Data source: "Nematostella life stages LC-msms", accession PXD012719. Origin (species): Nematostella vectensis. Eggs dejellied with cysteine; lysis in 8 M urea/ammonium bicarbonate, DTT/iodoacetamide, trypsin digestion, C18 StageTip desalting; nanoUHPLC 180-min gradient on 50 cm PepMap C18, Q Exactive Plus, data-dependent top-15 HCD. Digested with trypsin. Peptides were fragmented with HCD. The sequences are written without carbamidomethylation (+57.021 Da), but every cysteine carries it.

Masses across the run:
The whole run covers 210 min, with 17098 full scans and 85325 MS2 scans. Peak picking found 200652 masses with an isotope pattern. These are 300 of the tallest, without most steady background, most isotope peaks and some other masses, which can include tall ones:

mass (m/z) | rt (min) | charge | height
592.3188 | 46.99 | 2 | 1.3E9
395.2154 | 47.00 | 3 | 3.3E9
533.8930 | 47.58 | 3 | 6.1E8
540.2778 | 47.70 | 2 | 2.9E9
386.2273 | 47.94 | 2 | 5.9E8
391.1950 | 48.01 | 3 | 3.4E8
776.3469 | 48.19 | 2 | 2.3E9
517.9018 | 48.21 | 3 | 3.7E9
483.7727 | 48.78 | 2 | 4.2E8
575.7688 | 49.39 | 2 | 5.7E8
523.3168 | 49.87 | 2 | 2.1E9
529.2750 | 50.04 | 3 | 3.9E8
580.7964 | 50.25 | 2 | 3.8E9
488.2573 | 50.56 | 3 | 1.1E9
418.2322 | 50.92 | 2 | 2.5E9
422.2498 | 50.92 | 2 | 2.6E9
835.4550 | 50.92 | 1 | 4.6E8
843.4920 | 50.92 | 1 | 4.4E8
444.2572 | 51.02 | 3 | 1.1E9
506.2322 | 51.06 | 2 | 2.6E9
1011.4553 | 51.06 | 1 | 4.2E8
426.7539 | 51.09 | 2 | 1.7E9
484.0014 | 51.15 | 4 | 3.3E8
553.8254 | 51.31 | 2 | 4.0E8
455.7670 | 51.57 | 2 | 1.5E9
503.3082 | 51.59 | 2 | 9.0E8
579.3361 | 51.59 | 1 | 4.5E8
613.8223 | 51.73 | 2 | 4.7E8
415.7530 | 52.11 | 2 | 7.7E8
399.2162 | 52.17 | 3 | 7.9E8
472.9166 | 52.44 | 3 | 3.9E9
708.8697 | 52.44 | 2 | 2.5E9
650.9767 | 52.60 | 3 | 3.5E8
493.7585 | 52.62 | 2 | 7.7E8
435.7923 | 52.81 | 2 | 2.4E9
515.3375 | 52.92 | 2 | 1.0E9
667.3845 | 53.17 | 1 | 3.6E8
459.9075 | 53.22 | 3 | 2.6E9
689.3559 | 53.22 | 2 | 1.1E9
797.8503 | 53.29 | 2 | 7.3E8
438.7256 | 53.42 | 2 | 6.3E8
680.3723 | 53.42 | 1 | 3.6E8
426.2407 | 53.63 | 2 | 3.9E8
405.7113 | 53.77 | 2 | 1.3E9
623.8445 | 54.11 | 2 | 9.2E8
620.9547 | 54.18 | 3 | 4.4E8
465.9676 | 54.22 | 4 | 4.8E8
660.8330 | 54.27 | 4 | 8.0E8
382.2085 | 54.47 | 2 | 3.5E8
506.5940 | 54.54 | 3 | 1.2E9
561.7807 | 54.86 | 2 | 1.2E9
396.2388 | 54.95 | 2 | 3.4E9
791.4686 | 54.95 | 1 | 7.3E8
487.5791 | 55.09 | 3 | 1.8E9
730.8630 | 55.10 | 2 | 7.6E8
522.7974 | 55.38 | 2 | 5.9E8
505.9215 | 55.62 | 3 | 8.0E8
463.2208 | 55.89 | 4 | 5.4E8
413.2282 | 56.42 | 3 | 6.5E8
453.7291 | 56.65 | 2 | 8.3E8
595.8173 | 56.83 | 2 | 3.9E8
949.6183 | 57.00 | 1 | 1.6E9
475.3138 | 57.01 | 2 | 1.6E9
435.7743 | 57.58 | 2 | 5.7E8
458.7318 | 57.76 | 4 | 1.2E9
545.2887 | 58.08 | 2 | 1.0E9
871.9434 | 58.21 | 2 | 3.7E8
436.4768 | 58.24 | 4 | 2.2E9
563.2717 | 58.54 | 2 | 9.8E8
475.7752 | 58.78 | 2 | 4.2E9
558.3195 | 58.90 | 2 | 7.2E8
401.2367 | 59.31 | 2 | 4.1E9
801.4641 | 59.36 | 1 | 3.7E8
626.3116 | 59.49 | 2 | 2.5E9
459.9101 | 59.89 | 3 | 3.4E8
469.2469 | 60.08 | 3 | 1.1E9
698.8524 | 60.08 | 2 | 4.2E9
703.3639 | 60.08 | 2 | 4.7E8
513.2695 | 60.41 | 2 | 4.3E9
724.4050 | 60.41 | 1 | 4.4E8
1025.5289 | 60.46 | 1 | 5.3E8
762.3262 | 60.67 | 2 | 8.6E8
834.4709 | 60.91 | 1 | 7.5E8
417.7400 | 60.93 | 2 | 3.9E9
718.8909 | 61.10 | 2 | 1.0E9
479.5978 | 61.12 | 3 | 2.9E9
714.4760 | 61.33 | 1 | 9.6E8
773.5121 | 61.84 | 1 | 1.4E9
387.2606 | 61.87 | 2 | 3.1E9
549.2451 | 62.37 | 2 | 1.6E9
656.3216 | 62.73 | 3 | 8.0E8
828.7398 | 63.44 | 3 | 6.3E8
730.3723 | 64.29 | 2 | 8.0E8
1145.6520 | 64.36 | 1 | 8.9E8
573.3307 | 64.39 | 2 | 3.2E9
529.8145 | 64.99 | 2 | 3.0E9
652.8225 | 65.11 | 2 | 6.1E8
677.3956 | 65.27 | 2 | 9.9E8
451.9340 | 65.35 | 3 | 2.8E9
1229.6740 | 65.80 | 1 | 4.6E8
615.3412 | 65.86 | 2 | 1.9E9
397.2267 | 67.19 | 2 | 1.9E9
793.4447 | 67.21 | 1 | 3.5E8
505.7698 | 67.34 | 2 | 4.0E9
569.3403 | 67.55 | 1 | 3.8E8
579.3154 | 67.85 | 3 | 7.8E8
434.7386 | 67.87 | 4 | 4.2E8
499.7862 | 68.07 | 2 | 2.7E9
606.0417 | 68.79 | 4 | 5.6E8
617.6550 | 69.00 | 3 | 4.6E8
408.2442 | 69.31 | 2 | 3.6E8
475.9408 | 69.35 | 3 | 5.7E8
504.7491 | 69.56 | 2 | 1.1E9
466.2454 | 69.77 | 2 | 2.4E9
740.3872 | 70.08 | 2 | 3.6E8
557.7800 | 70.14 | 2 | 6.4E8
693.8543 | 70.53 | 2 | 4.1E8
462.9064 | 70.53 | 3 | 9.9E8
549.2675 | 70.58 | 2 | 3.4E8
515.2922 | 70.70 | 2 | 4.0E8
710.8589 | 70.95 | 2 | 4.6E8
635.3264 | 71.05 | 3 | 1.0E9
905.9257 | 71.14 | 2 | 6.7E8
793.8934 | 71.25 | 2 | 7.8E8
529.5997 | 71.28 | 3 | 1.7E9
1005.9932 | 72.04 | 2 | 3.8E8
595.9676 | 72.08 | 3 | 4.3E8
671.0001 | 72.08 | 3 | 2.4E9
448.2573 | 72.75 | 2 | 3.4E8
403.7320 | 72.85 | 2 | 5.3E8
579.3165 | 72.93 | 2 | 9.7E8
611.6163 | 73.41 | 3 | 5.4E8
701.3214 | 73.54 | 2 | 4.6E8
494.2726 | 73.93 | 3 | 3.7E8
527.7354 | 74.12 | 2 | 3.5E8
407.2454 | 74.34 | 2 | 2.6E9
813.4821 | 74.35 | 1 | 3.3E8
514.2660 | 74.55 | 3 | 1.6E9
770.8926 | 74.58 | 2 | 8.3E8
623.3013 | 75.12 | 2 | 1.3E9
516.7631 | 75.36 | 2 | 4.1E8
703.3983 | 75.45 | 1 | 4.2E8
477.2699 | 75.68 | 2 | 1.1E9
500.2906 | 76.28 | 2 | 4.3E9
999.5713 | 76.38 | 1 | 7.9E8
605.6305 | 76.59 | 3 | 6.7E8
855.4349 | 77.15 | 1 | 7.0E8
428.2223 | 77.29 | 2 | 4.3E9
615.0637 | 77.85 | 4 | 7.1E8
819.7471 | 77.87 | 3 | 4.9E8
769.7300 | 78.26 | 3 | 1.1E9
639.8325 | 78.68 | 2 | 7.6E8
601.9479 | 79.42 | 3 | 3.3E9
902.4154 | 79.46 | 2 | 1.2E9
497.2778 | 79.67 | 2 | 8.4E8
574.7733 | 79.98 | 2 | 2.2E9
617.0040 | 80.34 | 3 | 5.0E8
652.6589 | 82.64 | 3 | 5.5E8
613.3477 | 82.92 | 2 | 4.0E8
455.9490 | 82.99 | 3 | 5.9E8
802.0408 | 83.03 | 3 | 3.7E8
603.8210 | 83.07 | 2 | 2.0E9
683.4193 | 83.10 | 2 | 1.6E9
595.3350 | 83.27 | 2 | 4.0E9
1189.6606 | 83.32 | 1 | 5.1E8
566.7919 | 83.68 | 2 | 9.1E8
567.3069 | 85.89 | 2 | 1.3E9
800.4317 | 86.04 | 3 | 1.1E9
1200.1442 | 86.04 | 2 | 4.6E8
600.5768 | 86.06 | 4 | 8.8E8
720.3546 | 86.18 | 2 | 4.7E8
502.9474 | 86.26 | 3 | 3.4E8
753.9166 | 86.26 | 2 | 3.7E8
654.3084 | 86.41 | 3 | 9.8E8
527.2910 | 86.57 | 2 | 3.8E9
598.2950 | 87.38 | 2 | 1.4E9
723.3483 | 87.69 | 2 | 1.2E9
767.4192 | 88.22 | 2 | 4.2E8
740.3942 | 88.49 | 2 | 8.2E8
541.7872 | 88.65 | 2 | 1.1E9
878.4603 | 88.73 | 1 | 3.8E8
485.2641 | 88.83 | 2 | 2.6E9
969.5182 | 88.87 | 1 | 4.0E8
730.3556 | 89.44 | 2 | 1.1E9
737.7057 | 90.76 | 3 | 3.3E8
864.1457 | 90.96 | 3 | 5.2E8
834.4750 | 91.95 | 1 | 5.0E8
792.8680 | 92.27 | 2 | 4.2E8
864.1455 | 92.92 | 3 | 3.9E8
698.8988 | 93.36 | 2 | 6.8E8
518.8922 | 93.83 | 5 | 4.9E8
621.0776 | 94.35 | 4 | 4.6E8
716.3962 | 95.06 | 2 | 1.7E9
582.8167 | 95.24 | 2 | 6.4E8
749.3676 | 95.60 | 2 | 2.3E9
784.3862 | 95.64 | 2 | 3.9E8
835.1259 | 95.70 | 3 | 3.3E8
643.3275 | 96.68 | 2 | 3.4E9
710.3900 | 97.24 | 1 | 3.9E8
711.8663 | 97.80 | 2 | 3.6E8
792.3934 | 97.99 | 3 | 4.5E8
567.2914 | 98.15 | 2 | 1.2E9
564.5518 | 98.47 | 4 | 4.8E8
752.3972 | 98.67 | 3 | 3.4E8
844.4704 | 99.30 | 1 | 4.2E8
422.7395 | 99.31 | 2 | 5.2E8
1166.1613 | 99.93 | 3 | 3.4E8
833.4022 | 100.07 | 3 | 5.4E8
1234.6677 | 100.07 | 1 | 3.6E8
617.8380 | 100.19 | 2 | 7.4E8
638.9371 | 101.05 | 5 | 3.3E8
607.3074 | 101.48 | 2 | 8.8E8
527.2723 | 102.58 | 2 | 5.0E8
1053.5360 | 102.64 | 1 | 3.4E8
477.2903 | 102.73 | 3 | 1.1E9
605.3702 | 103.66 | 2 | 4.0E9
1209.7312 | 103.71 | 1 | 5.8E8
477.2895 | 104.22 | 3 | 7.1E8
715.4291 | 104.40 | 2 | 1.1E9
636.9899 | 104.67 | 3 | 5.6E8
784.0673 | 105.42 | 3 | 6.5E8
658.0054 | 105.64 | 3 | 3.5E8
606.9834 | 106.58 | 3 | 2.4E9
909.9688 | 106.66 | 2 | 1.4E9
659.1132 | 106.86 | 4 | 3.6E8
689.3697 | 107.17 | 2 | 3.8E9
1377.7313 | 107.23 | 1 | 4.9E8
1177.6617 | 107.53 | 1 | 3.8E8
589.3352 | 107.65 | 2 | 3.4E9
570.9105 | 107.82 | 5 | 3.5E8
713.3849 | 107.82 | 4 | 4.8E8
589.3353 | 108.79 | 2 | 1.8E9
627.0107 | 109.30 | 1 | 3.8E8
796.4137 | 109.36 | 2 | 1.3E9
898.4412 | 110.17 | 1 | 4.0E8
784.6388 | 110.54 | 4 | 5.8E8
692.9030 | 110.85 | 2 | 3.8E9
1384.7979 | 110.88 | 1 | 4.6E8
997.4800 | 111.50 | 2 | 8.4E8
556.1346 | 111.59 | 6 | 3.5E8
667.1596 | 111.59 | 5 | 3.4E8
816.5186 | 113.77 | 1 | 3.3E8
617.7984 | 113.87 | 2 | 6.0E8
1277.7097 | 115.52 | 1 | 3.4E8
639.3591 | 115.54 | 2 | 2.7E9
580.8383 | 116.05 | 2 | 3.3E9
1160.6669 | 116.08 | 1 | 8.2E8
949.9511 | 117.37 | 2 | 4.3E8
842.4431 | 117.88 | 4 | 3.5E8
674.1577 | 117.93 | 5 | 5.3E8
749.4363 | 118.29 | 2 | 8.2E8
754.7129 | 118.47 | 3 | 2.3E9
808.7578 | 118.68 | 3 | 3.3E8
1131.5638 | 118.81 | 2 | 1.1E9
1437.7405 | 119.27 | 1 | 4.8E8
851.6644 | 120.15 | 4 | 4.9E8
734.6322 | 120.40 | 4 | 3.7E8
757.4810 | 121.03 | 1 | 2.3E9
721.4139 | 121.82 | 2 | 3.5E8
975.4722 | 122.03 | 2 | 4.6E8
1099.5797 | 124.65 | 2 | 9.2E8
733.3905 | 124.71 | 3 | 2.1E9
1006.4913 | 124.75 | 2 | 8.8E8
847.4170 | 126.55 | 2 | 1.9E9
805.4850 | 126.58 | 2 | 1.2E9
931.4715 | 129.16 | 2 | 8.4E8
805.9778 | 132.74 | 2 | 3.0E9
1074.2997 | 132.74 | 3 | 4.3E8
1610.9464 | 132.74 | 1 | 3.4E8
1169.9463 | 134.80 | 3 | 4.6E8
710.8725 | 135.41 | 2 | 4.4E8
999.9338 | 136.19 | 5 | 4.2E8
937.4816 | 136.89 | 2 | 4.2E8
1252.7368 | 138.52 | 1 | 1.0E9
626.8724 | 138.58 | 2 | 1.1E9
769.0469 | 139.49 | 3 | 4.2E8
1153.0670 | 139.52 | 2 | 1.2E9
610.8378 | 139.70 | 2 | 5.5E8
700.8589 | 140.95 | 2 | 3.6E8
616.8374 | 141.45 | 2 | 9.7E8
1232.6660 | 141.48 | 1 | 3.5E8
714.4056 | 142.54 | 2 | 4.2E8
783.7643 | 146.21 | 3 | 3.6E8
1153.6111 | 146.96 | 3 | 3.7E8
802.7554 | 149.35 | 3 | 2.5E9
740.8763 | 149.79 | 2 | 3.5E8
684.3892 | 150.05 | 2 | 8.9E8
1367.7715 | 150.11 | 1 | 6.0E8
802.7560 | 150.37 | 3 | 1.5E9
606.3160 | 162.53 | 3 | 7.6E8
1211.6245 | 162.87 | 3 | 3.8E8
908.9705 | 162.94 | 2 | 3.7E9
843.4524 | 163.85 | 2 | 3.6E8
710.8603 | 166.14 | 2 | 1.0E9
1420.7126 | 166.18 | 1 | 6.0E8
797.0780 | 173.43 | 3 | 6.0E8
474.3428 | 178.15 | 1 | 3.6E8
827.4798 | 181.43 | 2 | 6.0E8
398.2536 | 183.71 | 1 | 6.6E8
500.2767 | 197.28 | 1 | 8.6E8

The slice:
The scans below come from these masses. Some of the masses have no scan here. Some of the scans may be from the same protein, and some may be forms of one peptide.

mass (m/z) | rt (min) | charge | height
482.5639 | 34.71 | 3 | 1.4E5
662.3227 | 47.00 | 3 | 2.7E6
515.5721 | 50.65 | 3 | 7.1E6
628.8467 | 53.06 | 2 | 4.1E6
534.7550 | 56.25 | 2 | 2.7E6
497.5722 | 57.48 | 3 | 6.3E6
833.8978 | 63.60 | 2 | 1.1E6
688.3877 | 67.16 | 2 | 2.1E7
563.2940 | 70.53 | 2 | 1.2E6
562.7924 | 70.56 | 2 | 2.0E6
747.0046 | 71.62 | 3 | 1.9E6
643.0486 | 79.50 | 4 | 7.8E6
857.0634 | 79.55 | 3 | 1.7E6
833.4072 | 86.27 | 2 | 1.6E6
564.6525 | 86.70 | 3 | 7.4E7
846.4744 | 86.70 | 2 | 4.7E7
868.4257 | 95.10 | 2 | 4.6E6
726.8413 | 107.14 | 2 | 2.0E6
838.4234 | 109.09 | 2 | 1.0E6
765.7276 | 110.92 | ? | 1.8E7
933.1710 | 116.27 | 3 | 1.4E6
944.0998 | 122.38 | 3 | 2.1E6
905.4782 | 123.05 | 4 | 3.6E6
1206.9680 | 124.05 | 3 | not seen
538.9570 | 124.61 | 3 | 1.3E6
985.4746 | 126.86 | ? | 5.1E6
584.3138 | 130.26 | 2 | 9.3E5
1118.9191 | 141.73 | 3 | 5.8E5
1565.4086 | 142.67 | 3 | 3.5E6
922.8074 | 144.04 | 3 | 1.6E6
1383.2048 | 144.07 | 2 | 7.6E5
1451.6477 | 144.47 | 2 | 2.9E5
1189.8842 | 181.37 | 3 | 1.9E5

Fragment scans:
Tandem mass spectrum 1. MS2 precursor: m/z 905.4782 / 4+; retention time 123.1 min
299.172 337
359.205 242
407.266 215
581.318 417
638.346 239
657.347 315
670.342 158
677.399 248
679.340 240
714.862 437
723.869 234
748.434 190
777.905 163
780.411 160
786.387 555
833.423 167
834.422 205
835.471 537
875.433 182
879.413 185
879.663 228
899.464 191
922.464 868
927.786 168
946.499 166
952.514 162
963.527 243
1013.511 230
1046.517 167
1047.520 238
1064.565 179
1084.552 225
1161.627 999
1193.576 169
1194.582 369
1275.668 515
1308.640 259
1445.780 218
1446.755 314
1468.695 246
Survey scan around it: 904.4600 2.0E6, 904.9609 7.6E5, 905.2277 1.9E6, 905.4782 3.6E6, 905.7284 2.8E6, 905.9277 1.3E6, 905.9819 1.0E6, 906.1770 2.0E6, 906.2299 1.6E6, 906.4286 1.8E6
Matches:
1. FAAEEFKVPPATSAIITNDGIGINPTQSAGNVFLK isolated at M+1 (fairly confident)
Fragment annotation:
m/z 1161.627: y11
m/z 922.464: b8
m/z 835.471: y8
m/z 1275.668: y12
m/z 714.862: b14-H2O(2+)
m/z 581.318: y11(2+)
m/z 677.399: y6
m/z 963.527: y9
m/z 679.340: b13-H2O(2+)
m/z 638.346: y12(2+)
m/z 723.869: b14(2+)
m/z 1445.780: y14
m/z 407.266: y3
m/z 748.434: y7
m/z 1064.565: y10
m/z 946.499: y9-NH3
m/z 780.411: b15(2+)

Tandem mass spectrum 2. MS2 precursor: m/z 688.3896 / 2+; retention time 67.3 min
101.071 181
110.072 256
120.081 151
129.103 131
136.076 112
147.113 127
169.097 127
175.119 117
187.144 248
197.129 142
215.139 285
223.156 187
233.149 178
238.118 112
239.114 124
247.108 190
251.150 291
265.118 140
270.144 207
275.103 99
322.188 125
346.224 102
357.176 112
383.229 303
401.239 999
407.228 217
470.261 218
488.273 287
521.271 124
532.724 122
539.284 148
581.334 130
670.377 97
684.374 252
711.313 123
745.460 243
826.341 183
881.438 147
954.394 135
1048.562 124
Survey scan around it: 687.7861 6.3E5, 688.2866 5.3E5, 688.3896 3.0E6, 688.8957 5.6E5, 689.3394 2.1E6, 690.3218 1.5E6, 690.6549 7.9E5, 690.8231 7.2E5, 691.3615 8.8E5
Matches:
1. ITLTSDPKLPYK (fairly confident)
Fragment annotation:
m/z 215.139: b2
m/z 187.144: a2
m/z 745.460: y6
m/z 407.228: y3
m/z 197.129: b2-H2O
m/z 129.103: y1-H2O
m/z 581.334: y10(2+)
m/z 147.113: y1
m/z 1048.562: y9
m/z 136.076: Imm-Y

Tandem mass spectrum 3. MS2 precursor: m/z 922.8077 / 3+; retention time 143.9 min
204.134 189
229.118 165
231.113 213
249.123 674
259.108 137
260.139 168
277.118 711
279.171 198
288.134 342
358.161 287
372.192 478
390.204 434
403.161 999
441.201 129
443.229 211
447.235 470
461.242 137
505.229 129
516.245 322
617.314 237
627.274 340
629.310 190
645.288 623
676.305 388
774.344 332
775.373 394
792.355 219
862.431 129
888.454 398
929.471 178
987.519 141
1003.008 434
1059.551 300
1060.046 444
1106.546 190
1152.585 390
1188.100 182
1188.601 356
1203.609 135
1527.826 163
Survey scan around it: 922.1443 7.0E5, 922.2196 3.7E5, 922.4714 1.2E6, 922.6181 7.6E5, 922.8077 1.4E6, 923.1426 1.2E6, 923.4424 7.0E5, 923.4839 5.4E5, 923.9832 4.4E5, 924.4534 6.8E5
Matches:
1. EFLAWLFNESPVKDTVLVNDGWGK isolated at M+2 (confident)
Fragment annotation:
m/z 277.118: b2
m/z 249.123: a2
m/z 372.192: b3-H2O
m/z 447.235: y4
m/z 1060.046: y19(2+) isotope
m/z 390.204: b3
m/z 1003.008: y18(2+)
m/z 888.454: y8
m/z 775.373: y7
m/z 1152.585: y20(2+)
m/z 676.305: y6
m/z 1188.601: b21(2+) isotope
m/z 1059.551: y19(2+)
m/z 443.229: b4-H2O
m/z 629.310: b5-H2O
m/z 204.134: y2
m/z 1188.100: b21(2+)
m/z 929.471: y17(2+)
m/z 1527.826: y14
m/z 987.519: y9
m/z 259.108: b2-H2O
m/z 461.242: b4
m/z 1203.609: y11

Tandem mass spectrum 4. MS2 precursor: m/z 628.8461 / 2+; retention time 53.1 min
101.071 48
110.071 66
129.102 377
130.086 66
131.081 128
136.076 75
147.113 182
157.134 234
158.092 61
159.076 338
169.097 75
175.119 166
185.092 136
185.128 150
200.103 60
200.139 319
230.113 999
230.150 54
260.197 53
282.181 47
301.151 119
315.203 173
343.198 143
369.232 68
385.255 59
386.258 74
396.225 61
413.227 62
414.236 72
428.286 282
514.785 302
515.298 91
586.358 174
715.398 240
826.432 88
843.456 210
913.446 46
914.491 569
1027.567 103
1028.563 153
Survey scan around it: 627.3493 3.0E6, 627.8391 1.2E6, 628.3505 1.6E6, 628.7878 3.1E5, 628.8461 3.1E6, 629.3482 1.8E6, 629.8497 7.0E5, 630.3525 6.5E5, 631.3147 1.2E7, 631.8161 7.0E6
Matches:
1. SAAIAQEASPAIK (confident)
Fragment annotation:
m/z 230.113: b3
m/z 914.491: y9
m/z 129.102: y1-H2O
m/z 159.076: b2
m/z 428.286: y4
m/z 715.398: y7
m/z 157.134: int AI-CO
m/z 843.456: y8
m/z 147.113: y1
m/z 586.358: y6
m/z 315.203: a4
m/z 185.128: int AI
m/z 343.198: b4
m/z 185.092: int SP
m/z 131.081: a2
m/z 826.432: y8-NH3
m/z 169.097: int PA
m/z 414.236: b5
m/z 130.086: y1-NH3
m/z 413.227: y8-H2O(2+)
m/z 396.225: b5-H2O
m/z 200.103: int AQ
m/z 260.197: y2
m/z 101.071: Imm-Q
m/z 282.181: int PAI

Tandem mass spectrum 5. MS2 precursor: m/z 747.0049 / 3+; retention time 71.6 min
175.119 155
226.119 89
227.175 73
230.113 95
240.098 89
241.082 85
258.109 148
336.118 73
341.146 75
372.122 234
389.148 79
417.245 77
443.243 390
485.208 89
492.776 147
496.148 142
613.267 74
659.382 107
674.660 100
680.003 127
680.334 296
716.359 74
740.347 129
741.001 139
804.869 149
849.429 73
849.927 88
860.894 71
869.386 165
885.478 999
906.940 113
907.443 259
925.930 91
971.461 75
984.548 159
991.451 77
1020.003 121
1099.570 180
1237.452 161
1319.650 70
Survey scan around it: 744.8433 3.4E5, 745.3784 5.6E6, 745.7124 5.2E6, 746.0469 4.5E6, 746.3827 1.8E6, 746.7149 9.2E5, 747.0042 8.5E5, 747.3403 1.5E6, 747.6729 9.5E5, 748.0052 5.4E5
Matches:
1. QEMLEECGYDVPENKIER (confident)
Fragment annotation:
m/z 885.478: y7
m/z 443.243: y7(2+)
m/z 372.122: b3-NH3
m/z 1099.570: y9
m/z 869.386: y14(2+)
m/z 1237.452: b10-H2O
m/z 984.548: y8
m/z 175.119: y1
m/z 804.869: y13(2+)
m/z 258.109: b2
m/z 492.776: y8(2+)
m/z 496.148: int CGYD
m/z 741.001: precursor-H2O(3+)
m/z 740.347: y12(2+)
m/z 659.382: y5
m/z 230.113: a2
m/z 925.930: y15(2+)
m/z 240.098: b2-H2O
m/z 485.208: b4-NH3
m/z 241.082: b2-NH3
m/z 389.148: b3
m/z 991.451: y16(2+)
m/z 417.245: y3
m/z 341.146: int PEN
m/z 613.267: b5-H2O
m/z 336.118: int GYD
m/z 1319.650: y11

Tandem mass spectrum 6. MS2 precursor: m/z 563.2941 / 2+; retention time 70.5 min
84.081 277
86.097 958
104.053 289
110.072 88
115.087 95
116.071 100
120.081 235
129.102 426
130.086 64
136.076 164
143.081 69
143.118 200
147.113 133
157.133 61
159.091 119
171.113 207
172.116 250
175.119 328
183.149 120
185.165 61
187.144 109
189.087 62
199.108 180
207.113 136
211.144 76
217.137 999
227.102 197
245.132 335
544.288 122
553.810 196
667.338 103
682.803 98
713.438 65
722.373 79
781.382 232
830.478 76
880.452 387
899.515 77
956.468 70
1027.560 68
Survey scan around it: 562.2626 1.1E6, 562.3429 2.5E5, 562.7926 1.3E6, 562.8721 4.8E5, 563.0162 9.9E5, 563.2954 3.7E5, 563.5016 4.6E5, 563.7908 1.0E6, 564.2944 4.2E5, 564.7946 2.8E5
Matches:
1. MIVNSLYER isolated at M+1 (confident)
Fragment annotation:
m/z 217.137: a2
m/z 86.097: Imm-L/I
m/z 880.452: y7
m/z 245.132: b2
m/z 175.119: y1
m/z 104.053: Imm-M
m/z 781.382: y6
m/z 136.076: Imm-Y
m/z 667.338: y5

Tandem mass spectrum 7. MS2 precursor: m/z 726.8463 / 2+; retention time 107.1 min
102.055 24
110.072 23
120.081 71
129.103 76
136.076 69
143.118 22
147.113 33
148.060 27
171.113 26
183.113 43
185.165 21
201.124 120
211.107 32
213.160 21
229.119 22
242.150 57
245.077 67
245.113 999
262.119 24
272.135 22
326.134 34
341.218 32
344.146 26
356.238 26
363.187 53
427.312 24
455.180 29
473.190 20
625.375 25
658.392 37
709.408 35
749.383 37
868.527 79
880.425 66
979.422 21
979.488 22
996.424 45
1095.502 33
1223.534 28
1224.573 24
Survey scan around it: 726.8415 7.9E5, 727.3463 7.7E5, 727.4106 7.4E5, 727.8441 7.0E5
Matches:
1. VAYNMMTGQVIPE (leaning)
Fragment annotation:
m/z 245.113: y2
m/z 136.076: Imm-Y
m/z 996.424: b9
m/z 1095.502: b10
m/z 341.218: int QVI
m/z 148.060: y1
m/z 171.113: b2
m/z 102.055: Imm-E
m/z 143.118: a2
m/z 185.165: int VI-CO
m/z 213.160: int VI

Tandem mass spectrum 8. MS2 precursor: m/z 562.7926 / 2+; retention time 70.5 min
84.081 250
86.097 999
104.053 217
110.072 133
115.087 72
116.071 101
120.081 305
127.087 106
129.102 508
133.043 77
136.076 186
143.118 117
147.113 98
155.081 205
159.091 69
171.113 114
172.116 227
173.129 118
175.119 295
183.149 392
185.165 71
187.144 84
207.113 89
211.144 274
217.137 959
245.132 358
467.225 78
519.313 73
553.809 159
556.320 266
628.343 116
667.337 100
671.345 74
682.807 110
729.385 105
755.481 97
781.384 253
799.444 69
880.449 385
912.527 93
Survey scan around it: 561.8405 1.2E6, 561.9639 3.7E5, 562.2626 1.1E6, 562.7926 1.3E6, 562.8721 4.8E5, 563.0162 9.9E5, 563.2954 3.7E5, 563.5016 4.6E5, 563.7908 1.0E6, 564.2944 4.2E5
Matches:
1. MIVNSLYER (confident)
Fragment annotation:
m/z 86.097: Imm-L/I
m/z 217.137: a2
m/z 880.449: y7
m/z 245.132: b2
m/z 175.119: y1
m/z 781.384: y6
m/z 104.053: Imm-M
m/z 136.076: Imm-Y
m/z 667.337: y5
m/z 467.225: y3

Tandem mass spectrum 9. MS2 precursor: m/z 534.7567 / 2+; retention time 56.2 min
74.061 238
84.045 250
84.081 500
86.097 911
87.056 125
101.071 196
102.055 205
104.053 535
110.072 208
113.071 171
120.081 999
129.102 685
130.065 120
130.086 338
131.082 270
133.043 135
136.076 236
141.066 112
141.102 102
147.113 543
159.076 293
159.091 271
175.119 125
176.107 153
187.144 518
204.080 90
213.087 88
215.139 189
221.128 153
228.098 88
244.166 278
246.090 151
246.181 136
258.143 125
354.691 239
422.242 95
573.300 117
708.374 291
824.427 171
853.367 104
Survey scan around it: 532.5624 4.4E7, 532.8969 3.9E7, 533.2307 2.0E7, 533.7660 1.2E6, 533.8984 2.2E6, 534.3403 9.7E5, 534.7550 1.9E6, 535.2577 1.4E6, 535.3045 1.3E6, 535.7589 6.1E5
Matches:
1. GTSDPYAMVK (fairly confident)
Fragment annotation:
m/z 129.102: y1-H2O
m/z 147.113: y1
m/z 104.053: Imm-M
m/z 84.081: Imm-K-NH3
m/z 130.086: y1-NH3
m/z 159.076: b2
m/z 708.374: y6
m/z 131.082: a2
m/z 354.691: y6(2+)
m/z 74.061: Imm-T
m/z 136.076: Imm-Y
m/z 246.181: y2
m/z 141.066: b2-H2O
m/z 228.098: b3-H2O

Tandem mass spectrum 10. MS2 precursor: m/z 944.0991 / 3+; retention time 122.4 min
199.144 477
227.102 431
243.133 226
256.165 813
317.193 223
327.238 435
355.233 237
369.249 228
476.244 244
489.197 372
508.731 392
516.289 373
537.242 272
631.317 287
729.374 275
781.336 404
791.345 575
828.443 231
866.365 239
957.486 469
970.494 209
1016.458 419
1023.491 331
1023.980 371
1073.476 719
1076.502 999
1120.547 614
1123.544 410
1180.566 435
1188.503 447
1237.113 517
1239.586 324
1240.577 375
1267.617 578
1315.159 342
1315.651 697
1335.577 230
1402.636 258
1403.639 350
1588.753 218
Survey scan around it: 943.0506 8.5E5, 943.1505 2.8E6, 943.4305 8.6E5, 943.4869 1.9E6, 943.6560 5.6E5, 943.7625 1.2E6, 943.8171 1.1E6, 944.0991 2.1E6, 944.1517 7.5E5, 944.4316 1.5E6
Matches: no reliable match

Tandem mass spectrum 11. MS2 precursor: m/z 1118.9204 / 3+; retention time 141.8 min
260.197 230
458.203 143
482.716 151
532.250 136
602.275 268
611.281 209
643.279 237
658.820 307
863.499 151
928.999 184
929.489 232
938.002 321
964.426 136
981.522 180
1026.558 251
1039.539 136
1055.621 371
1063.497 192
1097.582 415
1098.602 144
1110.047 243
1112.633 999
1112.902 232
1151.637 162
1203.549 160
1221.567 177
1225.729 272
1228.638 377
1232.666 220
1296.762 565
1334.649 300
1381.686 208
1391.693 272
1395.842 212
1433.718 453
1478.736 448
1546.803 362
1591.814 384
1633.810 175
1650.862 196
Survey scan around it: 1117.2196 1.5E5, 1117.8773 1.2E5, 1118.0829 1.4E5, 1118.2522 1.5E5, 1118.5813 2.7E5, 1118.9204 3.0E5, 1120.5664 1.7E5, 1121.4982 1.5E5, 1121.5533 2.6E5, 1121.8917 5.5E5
Matches: none found

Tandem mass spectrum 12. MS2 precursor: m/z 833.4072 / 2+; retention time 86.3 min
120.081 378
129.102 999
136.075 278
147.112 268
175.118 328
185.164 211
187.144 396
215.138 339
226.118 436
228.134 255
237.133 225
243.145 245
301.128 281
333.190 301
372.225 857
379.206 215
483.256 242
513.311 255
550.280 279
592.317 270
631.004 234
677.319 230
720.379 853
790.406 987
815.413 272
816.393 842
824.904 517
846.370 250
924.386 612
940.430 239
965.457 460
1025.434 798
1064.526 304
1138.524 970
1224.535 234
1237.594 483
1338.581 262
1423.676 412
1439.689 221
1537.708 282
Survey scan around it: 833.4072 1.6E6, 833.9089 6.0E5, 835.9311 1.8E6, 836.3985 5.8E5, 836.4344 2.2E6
Matches:
1. KNWVLTGSDDMMLR (confident)
Fragment annotation:
m/z 1138.524: y10
m/z 1025.434: y9
m/z 924.386: y8
m/z 824.904: precursor-NH3(2+)
m/z 1237.594: y11
m/z 226.118: b2-NH3
m/z 1423.676: y12
m/z 175.118: y1
m/z 1537.708: y13
m/z 550.280: y4
m/z 243.145: b2

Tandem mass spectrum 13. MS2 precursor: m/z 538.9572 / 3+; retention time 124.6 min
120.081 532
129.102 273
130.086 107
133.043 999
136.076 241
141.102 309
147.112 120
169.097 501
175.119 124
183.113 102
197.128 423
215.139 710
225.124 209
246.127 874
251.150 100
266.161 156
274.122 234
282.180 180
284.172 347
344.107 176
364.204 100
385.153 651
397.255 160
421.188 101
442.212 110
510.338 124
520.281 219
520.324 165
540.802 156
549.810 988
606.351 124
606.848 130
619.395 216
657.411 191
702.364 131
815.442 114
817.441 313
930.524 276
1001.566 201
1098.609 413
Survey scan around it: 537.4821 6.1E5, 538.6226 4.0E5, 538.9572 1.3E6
Matches:
1. ELCLPALCFILHK isolated at M+1 (confident)
Fragment annotation:
m/z 133.043: Imm-C(cam)
m/z 549.810: y9(2+)
m/z 246.127: int LC-CO
m/z 215.139: a2
m/z 385.153: b3-H2O
m/z 120.081: Imm-F
m/z 169.097: int PA
m/z 1098.609: y9
m/z 284.172: y2
m/z 817.441: y6
m/z 141.102: int PA-CO
m/z 930.524: y7
m/z 129.102: y1-H2O
m/z 274.122: int LC
m/z 225.124: b2-H2O
m/z 1001.566: y8
m/z 657.411: y5
m/z 282.180: int LPA
m/z 397.255: y3
m/z 266.161: y2-H2O
m/z 702.364: int PALCFI
m/z 606.848: y10(2+) isotope
m/z 606.351: y10(2+)
m/z 510.338: y4
m/z 147.112: y1
m/z 442.212: int CLPA
m/z 130.086: y1-NH3
m/z 421.188: int LCF
m/z 251.150: int LH

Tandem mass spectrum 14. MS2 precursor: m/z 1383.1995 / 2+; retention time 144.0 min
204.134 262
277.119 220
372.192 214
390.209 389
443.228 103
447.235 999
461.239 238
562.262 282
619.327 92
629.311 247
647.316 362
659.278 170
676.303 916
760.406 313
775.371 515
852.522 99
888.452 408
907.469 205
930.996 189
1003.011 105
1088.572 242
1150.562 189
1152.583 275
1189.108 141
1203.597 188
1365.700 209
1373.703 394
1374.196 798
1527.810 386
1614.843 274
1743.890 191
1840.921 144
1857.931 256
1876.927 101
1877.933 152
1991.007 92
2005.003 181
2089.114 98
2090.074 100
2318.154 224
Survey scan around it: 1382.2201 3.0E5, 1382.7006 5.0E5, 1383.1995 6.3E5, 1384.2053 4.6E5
Matches:
1. EFLAWLFNESPVKDTVLVNDGWGK isolated at M+1 (fairly confident)
Fragment annotation:
m/z 447.235: y4
m/z 676.303: y6
m/z 1374.196: precursor-NH3(2+)
m/z 775.371: y7
m/z 888.452: y8
m/z 1373.703: precursor-H2O(2+)
m/z 1527.810: y14
m/z 647.316: b5
m/z 760.406: b6
m/z 562.262: y5
m/z 1152.583: y20(2+)
m/z 1614.843: y15
m/z 204.134: y2
m/z 1857.931: y17
m/z 629.311: b5-H2O
m/z 1088.572: y10
m/z 461.239: b4
m/z 2318.154: b20
m/z 277.119: b2
m/z 372.192: b3-H2O
m/z 907.469: b7
m/z 1743.890: y16
m/z 1150.562: b9
m/z 1203.597: y11
m/z 2005.003: y18
m/z 659.278: y6-NH3
m/z 1877.933: b16 isotope
m/z 1840.921: y17-NH3
m/z 1003.011: y18(2+)
m/z 443.228: b4-H2O
m/z 1876.927: b16
m/z 2089.114: b18
m/z 619.327: a5

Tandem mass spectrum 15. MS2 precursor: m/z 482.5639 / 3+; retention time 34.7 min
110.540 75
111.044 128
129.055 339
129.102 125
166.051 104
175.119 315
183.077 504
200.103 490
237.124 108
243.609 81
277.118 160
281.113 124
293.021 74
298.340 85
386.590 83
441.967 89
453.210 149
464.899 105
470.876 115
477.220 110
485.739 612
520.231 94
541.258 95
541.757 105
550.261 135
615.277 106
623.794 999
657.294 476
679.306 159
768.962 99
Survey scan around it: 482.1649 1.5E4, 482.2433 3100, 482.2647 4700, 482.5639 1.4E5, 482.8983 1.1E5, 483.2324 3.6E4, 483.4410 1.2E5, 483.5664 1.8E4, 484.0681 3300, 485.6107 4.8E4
Matches:
1. AQFEANKHETDR (confident)
Fragment annotation:
m/z 623.794: y10(2+)
m/z 485.739: y8(2+)
m/z 183.077: b2-NH3
m/z 200.103: b2
m/z 657.294: y5
m/z 175.119: y1
m/z 277.118: int FE
m/z 679.306: y11-NH3(2+)
m/z 550.261: y9(2+)
m/z 615.277: y10-NH3(2+)
m/z 541.757: y9-H2O(2+) isotope
m/z 541.258: y9-H2O(2+)
m/z 520.231: y4

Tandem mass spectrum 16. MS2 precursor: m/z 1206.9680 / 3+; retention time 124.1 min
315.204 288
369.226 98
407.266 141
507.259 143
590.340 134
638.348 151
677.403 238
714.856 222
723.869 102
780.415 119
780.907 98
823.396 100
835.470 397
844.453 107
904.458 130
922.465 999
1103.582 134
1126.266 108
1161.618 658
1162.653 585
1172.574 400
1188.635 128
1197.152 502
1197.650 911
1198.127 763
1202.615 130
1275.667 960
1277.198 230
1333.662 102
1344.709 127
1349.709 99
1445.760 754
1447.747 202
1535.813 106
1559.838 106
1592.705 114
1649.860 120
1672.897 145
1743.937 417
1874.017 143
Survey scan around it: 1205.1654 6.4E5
Matches:
1. FAAEEFKVPPATSAIITNDGIGINPTQSAGNVFLK isolated at M+1 (fairly confident)
Fragment annotation:
m/z 922.465: b8
m/z 1275.667: y12
m/z 1445.760: y14
m/z 1161.618: y11
m/z 835.470: y8
m/z 677.403: y6
m/z 714.856: b14-H2O(2+)
m/z 638.348: y12(2+)
m/z 1672.897: b16
m/z 407.266: y3
m/z 904.458: b8-H2O
m/z 780.415: b15(2+)
m/z 1559.838: b15
m/z 1535.813: y30(2+)
m/z 723.869: b14(2+)
m/z 823.396: b7

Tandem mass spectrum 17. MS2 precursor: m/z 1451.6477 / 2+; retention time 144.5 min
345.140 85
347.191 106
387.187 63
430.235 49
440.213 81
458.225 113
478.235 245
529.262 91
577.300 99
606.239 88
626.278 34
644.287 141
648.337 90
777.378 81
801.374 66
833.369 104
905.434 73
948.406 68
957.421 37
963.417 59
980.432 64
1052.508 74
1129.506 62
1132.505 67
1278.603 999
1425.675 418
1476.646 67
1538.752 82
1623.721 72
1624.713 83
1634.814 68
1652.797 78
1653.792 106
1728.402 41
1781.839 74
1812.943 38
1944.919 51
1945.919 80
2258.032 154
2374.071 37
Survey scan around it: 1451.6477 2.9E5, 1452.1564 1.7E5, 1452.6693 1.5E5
Matches:
1. AADSLADPSEYENLFPEFQEAVMAEK isolated at M+1 (fairly confident)
Fragment annotation:
m/z 1278.603: y11
m/z 1425.675: y12
m/z 478.235: y4
m/z 2258.032: y19
m/z 644.287: b7
m/z 458.225: b5
m/z 347.191: y3
m/z 1653.792: y14 isotope
m/z 577.300: y5
m/z 529.262: b6
m/z 648.337: y6
m/z 606.239: int PSEYE
m/z 345.140: b4
m/z 1624.713: b15 isotope
m/z 1538.752: y13
m/z 777.378: y7
m/z 440.213: b5-H2O
m/z 1945.919: y16 isotope
m/z 1652.797: y14
m/z 1052.508: y9
m/z 1781.839: y15
m/z 905.434: y8
m/z 1623.721: b15
m/z 1476.646: b14
m/z 387.187: int ADSL
m/z 1129.506: y19(2+)
m/z 1944.919: y16
m/z 957.421: b10
m/z 626.278: b7-H2O

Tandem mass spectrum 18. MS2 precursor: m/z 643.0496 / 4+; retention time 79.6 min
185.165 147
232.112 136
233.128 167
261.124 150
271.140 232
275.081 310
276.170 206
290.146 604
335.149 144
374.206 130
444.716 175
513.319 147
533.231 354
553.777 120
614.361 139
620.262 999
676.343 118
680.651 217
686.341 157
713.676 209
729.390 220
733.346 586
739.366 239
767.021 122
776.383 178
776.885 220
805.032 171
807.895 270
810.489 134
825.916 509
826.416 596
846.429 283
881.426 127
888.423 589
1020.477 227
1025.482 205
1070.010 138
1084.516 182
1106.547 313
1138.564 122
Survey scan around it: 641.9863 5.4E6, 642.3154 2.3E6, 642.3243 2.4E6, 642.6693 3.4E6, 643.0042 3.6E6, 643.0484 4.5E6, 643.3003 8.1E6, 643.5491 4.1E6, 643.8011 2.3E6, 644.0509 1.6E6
Matches:
1. GVNCVDYFHGGEKPYLISGADDR (confident)
Fragment annotation:
m/z 620.262: y6
m/z 290.146: y2
m/z 733.346: y7
m/z 533.231: y5
m/z 1106.547: y10
m/z 275.081: int NC
m/z 846.429: y8
m/z 807.895: y15(2+)
m/z 739.366: y14(2+)
m/z 271.140: b3
m/z 1020.477: y18(2+)
m/z 680.651: y18(3+)
m/z 713.676: y19(3+)
m/z 805.032: y21(3+)
m/z 233.128: int PY-CO
m/z 261.124: int PY
m/z 1070.010: y19(2+)
m/z 374.206: int PYL
m/z 881.426: y16(2+)
m/z 767.021: y20(3+)
m/z 553.777: y10(2+)
Another precursor seems to contribute: FKVDNAILHPDIVECR, charge 3, m/z 642.66; its peaks: b2 276.170, y2 335.149, y5 676.343, y7 888.423, y8 1025.482, y9 1138.564

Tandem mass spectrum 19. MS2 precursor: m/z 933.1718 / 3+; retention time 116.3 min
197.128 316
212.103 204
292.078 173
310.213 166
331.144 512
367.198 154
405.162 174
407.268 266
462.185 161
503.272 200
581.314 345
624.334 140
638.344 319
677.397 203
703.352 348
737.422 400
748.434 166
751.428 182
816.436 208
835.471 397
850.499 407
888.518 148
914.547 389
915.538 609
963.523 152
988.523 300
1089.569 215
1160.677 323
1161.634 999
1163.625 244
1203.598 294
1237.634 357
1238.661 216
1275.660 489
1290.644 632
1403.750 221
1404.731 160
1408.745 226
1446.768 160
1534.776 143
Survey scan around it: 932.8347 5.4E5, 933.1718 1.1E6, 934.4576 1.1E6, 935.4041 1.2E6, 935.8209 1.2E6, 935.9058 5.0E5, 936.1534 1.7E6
Matches:
1. VPPATSAIITNDGIGINPTQSAGNVFLK isolated at M+2 (fairly confident)
Fragment annotation:
m/z 1161.634: y11
m/z 1275.660: y12
m/z 850.499: b9
m/z 737.422: b8
m/z 835.471: y8
m/z 1237.634: b13
m/z 581.314: y11(2+)
m/z 638.344: y12(2+)
m/z 197.128: b2
m/z 407.268: y3
m/z 212.103: int NP
m/z 677.397: y6
m/z 748.434: y7
m/z 367.198: int PPAT
m/z 963.523: y9
m/z 624.334: b7

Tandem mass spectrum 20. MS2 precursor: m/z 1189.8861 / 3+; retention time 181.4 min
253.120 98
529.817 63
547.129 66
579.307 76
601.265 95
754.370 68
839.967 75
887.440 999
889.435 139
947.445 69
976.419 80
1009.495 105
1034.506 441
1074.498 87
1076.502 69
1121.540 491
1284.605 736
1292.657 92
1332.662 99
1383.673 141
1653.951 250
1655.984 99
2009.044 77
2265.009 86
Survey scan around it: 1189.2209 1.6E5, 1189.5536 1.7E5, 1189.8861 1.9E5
Matches: not identified

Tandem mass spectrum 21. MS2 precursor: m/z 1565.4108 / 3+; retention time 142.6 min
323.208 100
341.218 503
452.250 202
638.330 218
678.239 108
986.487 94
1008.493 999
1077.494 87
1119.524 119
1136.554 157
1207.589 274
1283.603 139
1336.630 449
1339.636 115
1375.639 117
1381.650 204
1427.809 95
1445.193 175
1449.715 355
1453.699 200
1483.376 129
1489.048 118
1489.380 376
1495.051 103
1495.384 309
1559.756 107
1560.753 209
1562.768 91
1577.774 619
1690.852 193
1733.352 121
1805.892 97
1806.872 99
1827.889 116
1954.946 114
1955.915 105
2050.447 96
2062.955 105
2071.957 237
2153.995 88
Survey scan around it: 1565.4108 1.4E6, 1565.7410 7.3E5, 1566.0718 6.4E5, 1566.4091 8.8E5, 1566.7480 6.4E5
Matches: unassigned

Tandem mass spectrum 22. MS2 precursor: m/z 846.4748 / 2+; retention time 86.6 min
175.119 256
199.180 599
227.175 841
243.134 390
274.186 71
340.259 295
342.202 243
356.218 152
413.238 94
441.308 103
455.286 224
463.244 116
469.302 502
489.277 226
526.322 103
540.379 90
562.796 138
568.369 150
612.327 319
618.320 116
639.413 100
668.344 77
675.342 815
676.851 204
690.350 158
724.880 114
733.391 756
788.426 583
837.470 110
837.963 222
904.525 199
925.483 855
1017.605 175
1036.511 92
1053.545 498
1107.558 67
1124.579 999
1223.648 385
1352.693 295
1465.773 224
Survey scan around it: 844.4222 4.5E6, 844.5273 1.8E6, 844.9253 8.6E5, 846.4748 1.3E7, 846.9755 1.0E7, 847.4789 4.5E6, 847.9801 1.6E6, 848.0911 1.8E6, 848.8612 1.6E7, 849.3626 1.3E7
Matches:
1. KPESIVLHIGTNDLR (fairly confident)
Fragment annotation:
m/z 925.483: y8
m/z 675.342: y6
m/z 788.426: y7
m/z 175.119: y1
m/z 837.963: precursor-NH3(2+)
m/z 904.525: b8
m/z 1017.605: b9
m/z 618.320: y5
m/z 463.244: y8(2+)
m/z 837.470: precursor-H2O(2+)

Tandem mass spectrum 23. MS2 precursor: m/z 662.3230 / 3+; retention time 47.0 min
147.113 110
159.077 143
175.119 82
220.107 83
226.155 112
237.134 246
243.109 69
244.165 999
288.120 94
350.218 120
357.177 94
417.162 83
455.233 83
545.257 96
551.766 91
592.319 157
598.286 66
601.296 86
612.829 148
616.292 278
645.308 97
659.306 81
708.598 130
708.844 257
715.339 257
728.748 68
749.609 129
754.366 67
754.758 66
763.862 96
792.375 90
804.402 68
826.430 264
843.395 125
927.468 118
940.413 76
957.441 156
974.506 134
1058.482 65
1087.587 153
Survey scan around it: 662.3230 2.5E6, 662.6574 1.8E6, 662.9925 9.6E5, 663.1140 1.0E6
Matches:
1. TGEEKAPLTTNQNQNDPK (confident)
Fragment annotation:
m/z 244.165: y2
m/z 616.292: b6
m/z 826.430: b8
m/z 715.339: y6
m/z 957.441: y8
m/z 159.077: b2
m/z 843.395: y7
m/z 927.468: b9
m/z 226.155: y2-H2O
m/z 147.113: y1
m/z 545.257: b5
m/z 288.120: b3
m/z 357.177: b7(2+)
m/z 601.296: y5
m/z 417.162: b4
m/z 940.413: y8-NH3
m/z 243.109: int NQ
m/z 598.286: b6-H2O
m/z 1058.482: y9

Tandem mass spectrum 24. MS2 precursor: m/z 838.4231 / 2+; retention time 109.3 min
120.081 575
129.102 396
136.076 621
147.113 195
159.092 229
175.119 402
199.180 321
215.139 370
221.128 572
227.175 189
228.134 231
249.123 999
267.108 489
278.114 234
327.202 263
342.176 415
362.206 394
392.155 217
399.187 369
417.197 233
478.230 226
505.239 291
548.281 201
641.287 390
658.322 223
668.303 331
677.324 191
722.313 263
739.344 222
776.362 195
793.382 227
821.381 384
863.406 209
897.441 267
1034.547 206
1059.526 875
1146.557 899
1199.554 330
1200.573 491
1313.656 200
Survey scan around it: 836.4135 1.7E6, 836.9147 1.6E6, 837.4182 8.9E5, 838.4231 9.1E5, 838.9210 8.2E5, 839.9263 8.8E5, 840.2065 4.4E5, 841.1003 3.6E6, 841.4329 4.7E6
Matches:
1. ITDSISPVWEEPFR (confident)
Fragment annotation:
m/z 1146.557: y9
m/z 1059.526: y8
m/z 120.081: Imm-F
m/z 175.119: y1
m/z 215.139: b2
m/z 399.187: b4-H2O
m/z 417.197: b4
m/z 159.092: Imm-W
m/z 863.406: y6
m/z 548.281: y4
m/z 677.324: y5

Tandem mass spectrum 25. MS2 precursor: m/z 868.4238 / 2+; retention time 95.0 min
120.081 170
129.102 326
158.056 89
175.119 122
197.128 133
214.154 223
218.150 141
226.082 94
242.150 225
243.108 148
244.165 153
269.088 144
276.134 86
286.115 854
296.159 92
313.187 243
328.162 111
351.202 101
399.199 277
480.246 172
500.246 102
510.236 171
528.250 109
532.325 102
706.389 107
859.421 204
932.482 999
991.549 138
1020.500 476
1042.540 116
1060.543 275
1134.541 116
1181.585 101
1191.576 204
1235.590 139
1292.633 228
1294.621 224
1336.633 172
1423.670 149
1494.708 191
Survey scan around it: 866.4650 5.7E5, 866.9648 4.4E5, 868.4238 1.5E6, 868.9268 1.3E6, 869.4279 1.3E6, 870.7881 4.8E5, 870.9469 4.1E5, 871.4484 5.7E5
Matches:
1. QLAMTMQPESSPFIR (fairly confident)
Fragment annotation:
m/z 932.482: y8
m/z 1060.543: y9
m/z 313.187: b3
m/z 1292.633: y11
m/z 242.150: b2
m/z 214.154: a2
m/z 859.421: precursor-H2O(2+)
m/z 1191.576: y10
m/z 1494.708: y13
m/z 120.081: Imm-F
m/z 1423.670: y12
m/z 175.119: y1
m/z 1042.540: y9-H2O
m/z 528.250: b5-NH3
m/z 706.389: y6
m/z 532.325: y4
m/z 296.159: b3-NH3

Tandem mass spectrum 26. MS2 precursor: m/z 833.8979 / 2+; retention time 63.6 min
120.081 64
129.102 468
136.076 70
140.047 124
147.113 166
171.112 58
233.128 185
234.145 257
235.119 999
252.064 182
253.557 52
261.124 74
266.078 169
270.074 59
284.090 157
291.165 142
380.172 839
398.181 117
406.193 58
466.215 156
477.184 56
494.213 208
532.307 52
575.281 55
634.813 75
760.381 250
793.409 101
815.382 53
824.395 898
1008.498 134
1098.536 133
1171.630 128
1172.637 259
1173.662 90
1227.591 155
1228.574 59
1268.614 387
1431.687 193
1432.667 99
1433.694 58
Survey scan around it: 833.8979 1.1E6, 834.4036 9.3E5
Matches:
1. HPYPYTFPTAAEGSK isolated at M+1 (confident)
Fragment annotation:
m/z 235.119: b2
m/z 824.395: precursor-H2O(2+)
m/z 380.172: b3-H2O
m/z 129.102: y1-H2O
m/z 1268.614: y12
m/z 234.145: y2
m/z 760.381: y8
m/z 1431.687: y13
m/z 233.128: int PY-CO
m/z 147.113: y1
m/z 291.165: y3
m/z 1008.498: y10
m/z 398.181: b3
m/z 1432.667: b13
m/z 634.813: y12(2+)
m/z 261.124: int PY
m/z 136.076: Imm-Y
m/z 120.081: Imm-F
m/z 1228.574: b11-H2O

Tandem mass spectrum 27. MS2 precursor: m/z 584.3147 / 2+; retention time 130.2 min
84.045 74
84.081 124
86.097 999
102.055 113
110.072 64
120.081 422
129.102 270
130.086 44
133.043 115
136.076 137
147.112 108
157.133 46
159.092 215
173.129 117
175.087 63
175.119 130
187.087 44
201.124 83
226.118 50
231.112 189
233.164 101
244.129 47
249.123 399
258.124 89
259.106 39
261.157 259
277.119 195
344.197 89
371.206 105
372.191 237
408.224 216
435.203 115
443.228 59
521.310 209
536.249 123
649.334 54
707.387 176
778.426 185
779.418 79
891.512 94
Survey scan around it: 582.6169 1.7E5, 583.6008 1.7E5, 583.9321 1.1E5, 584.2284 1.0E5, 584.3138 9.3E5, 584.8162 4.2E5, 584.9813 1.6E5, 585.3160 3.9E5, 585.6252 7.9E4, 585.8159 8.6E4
Matches:
1. EFLAWLFNK (confident)
Fragment annotation:
m/z 86.097: Imm-L/I
m/z 120.081: Imm-F
m/z 249.123: a2
m/z 129.102: y1-H2O
m/z 261.157: y2
m/z 372.191: b3-H2O
m/z 408.224: y3
m/z 159.092: Imm-W
m/z 521.310: y4
m/z 277.119: b2
m/z 778.426: y6
m/z 707.387: y5
m/z 84.081: Imm-K-NH3
m/z 102.055: a1
m/z 147.112: y1
m/z 371.206: int LAW
m/z 891.512: y7
m/z 258.124: int AW
m/z 84.045: Imm-E-H2O
m/z 443.228: b4-H2O
m/z 244.129: y2-NH3
m/z 130.086: y1-NH3
m/z 259.106: b2-H2O

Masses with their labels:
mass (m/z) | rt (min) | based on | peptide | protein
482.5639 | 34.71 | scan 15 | AQFEANKHETDR | NADH dehydrogenase [ubiquinone] 1 beta subcomplex subunit 9 (A7SI61)
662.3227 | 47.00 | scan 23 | TGEEKAPLTTNQNQNDPK | Uncharacterized protein (A7STM9)
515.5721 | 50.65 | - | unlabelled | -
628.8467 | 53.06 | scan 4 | SAAIAQEASPAIK | LsmAD domain-containing protein (A7SAG3)
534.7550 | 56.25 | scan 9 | GTSDPYAMVK | Uncharacterized protein (A7STM9)
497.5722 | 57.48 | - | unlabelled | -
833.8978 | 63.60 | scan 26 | HPYPYTFPTAAEGSK isolated at M+1 | NADH dehydrogenase [ubiquinone] 1 beta subcomplex subunit 9 (A7SI61)
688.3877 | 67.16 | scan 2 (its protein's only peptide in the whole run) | ITLTSDPKLPYK | Ubiquitin-fold modifier 1 (A7RN57) (rests on one peptide)
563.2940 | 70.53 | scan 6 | MIVNSLYER isolated at M+1 | Nuclear pore complex protein (A7RLJ0)
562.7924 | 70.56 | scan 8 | MIVNSLYER | Nuclear pore complex protein (A7RLJ0)
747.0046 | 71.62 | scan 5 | QEMLEECGYDVPENKIER | Uridine diphosphate glucose pyrophosphatase NUDT14 (A7SHP4)
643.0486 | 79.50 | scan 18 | GVNCVDYFHGGEKPYLISGADDR | Coatomer subunit beta' (A7RL77)
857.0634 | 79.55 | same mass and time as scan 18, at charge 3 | GVNCVDYFHGGEKPYLISGADDR | Coatomer subunit beta' (A7RL77)
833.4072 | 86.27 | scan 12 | KNWVLTGSDDMMLR | Coatomer subunit beta' (A7RL77)
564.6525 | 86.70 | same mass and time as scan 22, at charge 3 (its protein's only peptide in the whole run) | KPESIVLHIGTNDLR | Endonuclease/exonuclease/phosphatase domain-containing protein (A7T913) (rests on one peptide)
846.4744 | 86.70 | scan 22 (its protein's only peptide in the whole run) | KPESIVLHIGTNDLR | Endonuclease/exonuclease/phosphatase domain-containing protein (A7T913) (rests on one peptide)
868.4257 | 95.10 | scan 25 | QLAMTMQPESSPFIR | UBC core domain-containing protein (A7RLE1)
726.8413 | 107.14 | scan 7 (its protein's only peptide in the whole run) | VAYNMMTGQVIPE (uncertain) | DOMON domain-containing protein (A7SL35), if the peptide is right (rests on one peptide)
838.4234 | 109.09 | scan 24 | ITDSISPVWEEPFR | Uncharacterized protein (A7STM9)
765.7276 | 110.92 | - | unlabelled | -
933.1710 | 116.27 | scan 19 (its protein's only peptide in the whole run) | VPPATSAIITNDGIGINPTQSAGNVFLK isolated at M+2 | Ubiquitin-fold modifier 1 (A7RN57) (rests on one peptide)
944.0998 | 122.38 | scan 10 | unlabelled | -
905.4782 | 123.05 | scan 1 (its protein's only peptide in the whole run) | FAAEEFKVPPATSAIITNDGIGINPTQSAGNVFLK isolated at M+1 | Ubiquitin-fold modifier 1 (A7RN57) (rests on one peptide)
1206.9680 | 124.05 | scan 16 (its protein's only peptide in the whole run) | FAAEEFKVPPATSAIITNDGIGINPTQSAGNVFLK isolated at M+1 | Ubiquitin-fold modifier 1 (A7RN57) (rests on one peptide)
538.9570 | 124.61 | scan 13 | ELCLPALCFILHK isolated at M+1 | Nuclear pore complex protein (A7RLJ0)
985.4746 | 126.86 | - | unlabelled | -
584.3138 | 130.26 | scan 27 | EFLAWLFNK | a variant or close relative of alpha-L-fucosidase (A7SJT4)
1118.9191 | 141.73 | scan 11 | unlabelled | -
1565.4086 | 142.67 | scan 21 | unlabelled | -
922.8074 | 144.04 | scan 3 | EFLAWLFNESPVKDTVLVNDGWGK isolated at M+2 | alpha-L-fucosidase (A7SJT4)
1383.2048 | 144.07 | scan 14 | EFLAWLFNESPVKDTVLVNDGWGK isolated at M+1 | alpha-L-fucosidase (A7SJT4)
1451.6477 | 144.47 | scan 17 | AADSLADPSEYENLFPEFQEAVMAEK isolated at M+1 | Coatomer subunit beta' (A7RL77)
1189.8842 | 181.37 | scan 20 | unlabelled | -

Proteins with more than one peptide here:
- Scans 1, 2, 16 and 19: 3 peptides of Ubiquitin-fold modifier 1 (NEMVEDRAFT_v1g87714, A7RN57). These scans cover residues 7-18 and 34-68 of its 86 residues.
- Scans 3, 14 and 27: 2 peptides of alpha-L-fucosidase (NEMVEDRAFT_v1g120822, A7SJT4) or of its close relatives.
- Scans 6, 8 and 13: 2 peptides of Nuclear pore complex protein (NEMVEDRAFT_v1g160160, A7RLJ0). These scans cover residues 12-20 and 612-624 of its 689 residues.
- Scans 9, 23 and 24: 3 peptides of Uncharacterized protein (NEMVEDRAFT_v1g247335, A7STM9). These scans cover residues 12-29, 339-348 and 501-514 of its 762 residues.
- Scans 12, 17 and 18: 3 peptides of Coatomer subunit beta' (NEMVEDRAFT_v1g239070, A7RL77). These scans cover residues 69-82, 187-209 and 783-808 of its 966 residues.
- Scans 15 and 26: 2 peptides of NADH dehydrogenase [ubiquinone] 1 beta subcomplex subunit 9 (NEMVEDRAFT_v1g119247, A7SI61). These scans cover residues 40-51 and 70-84 of its 103 residues.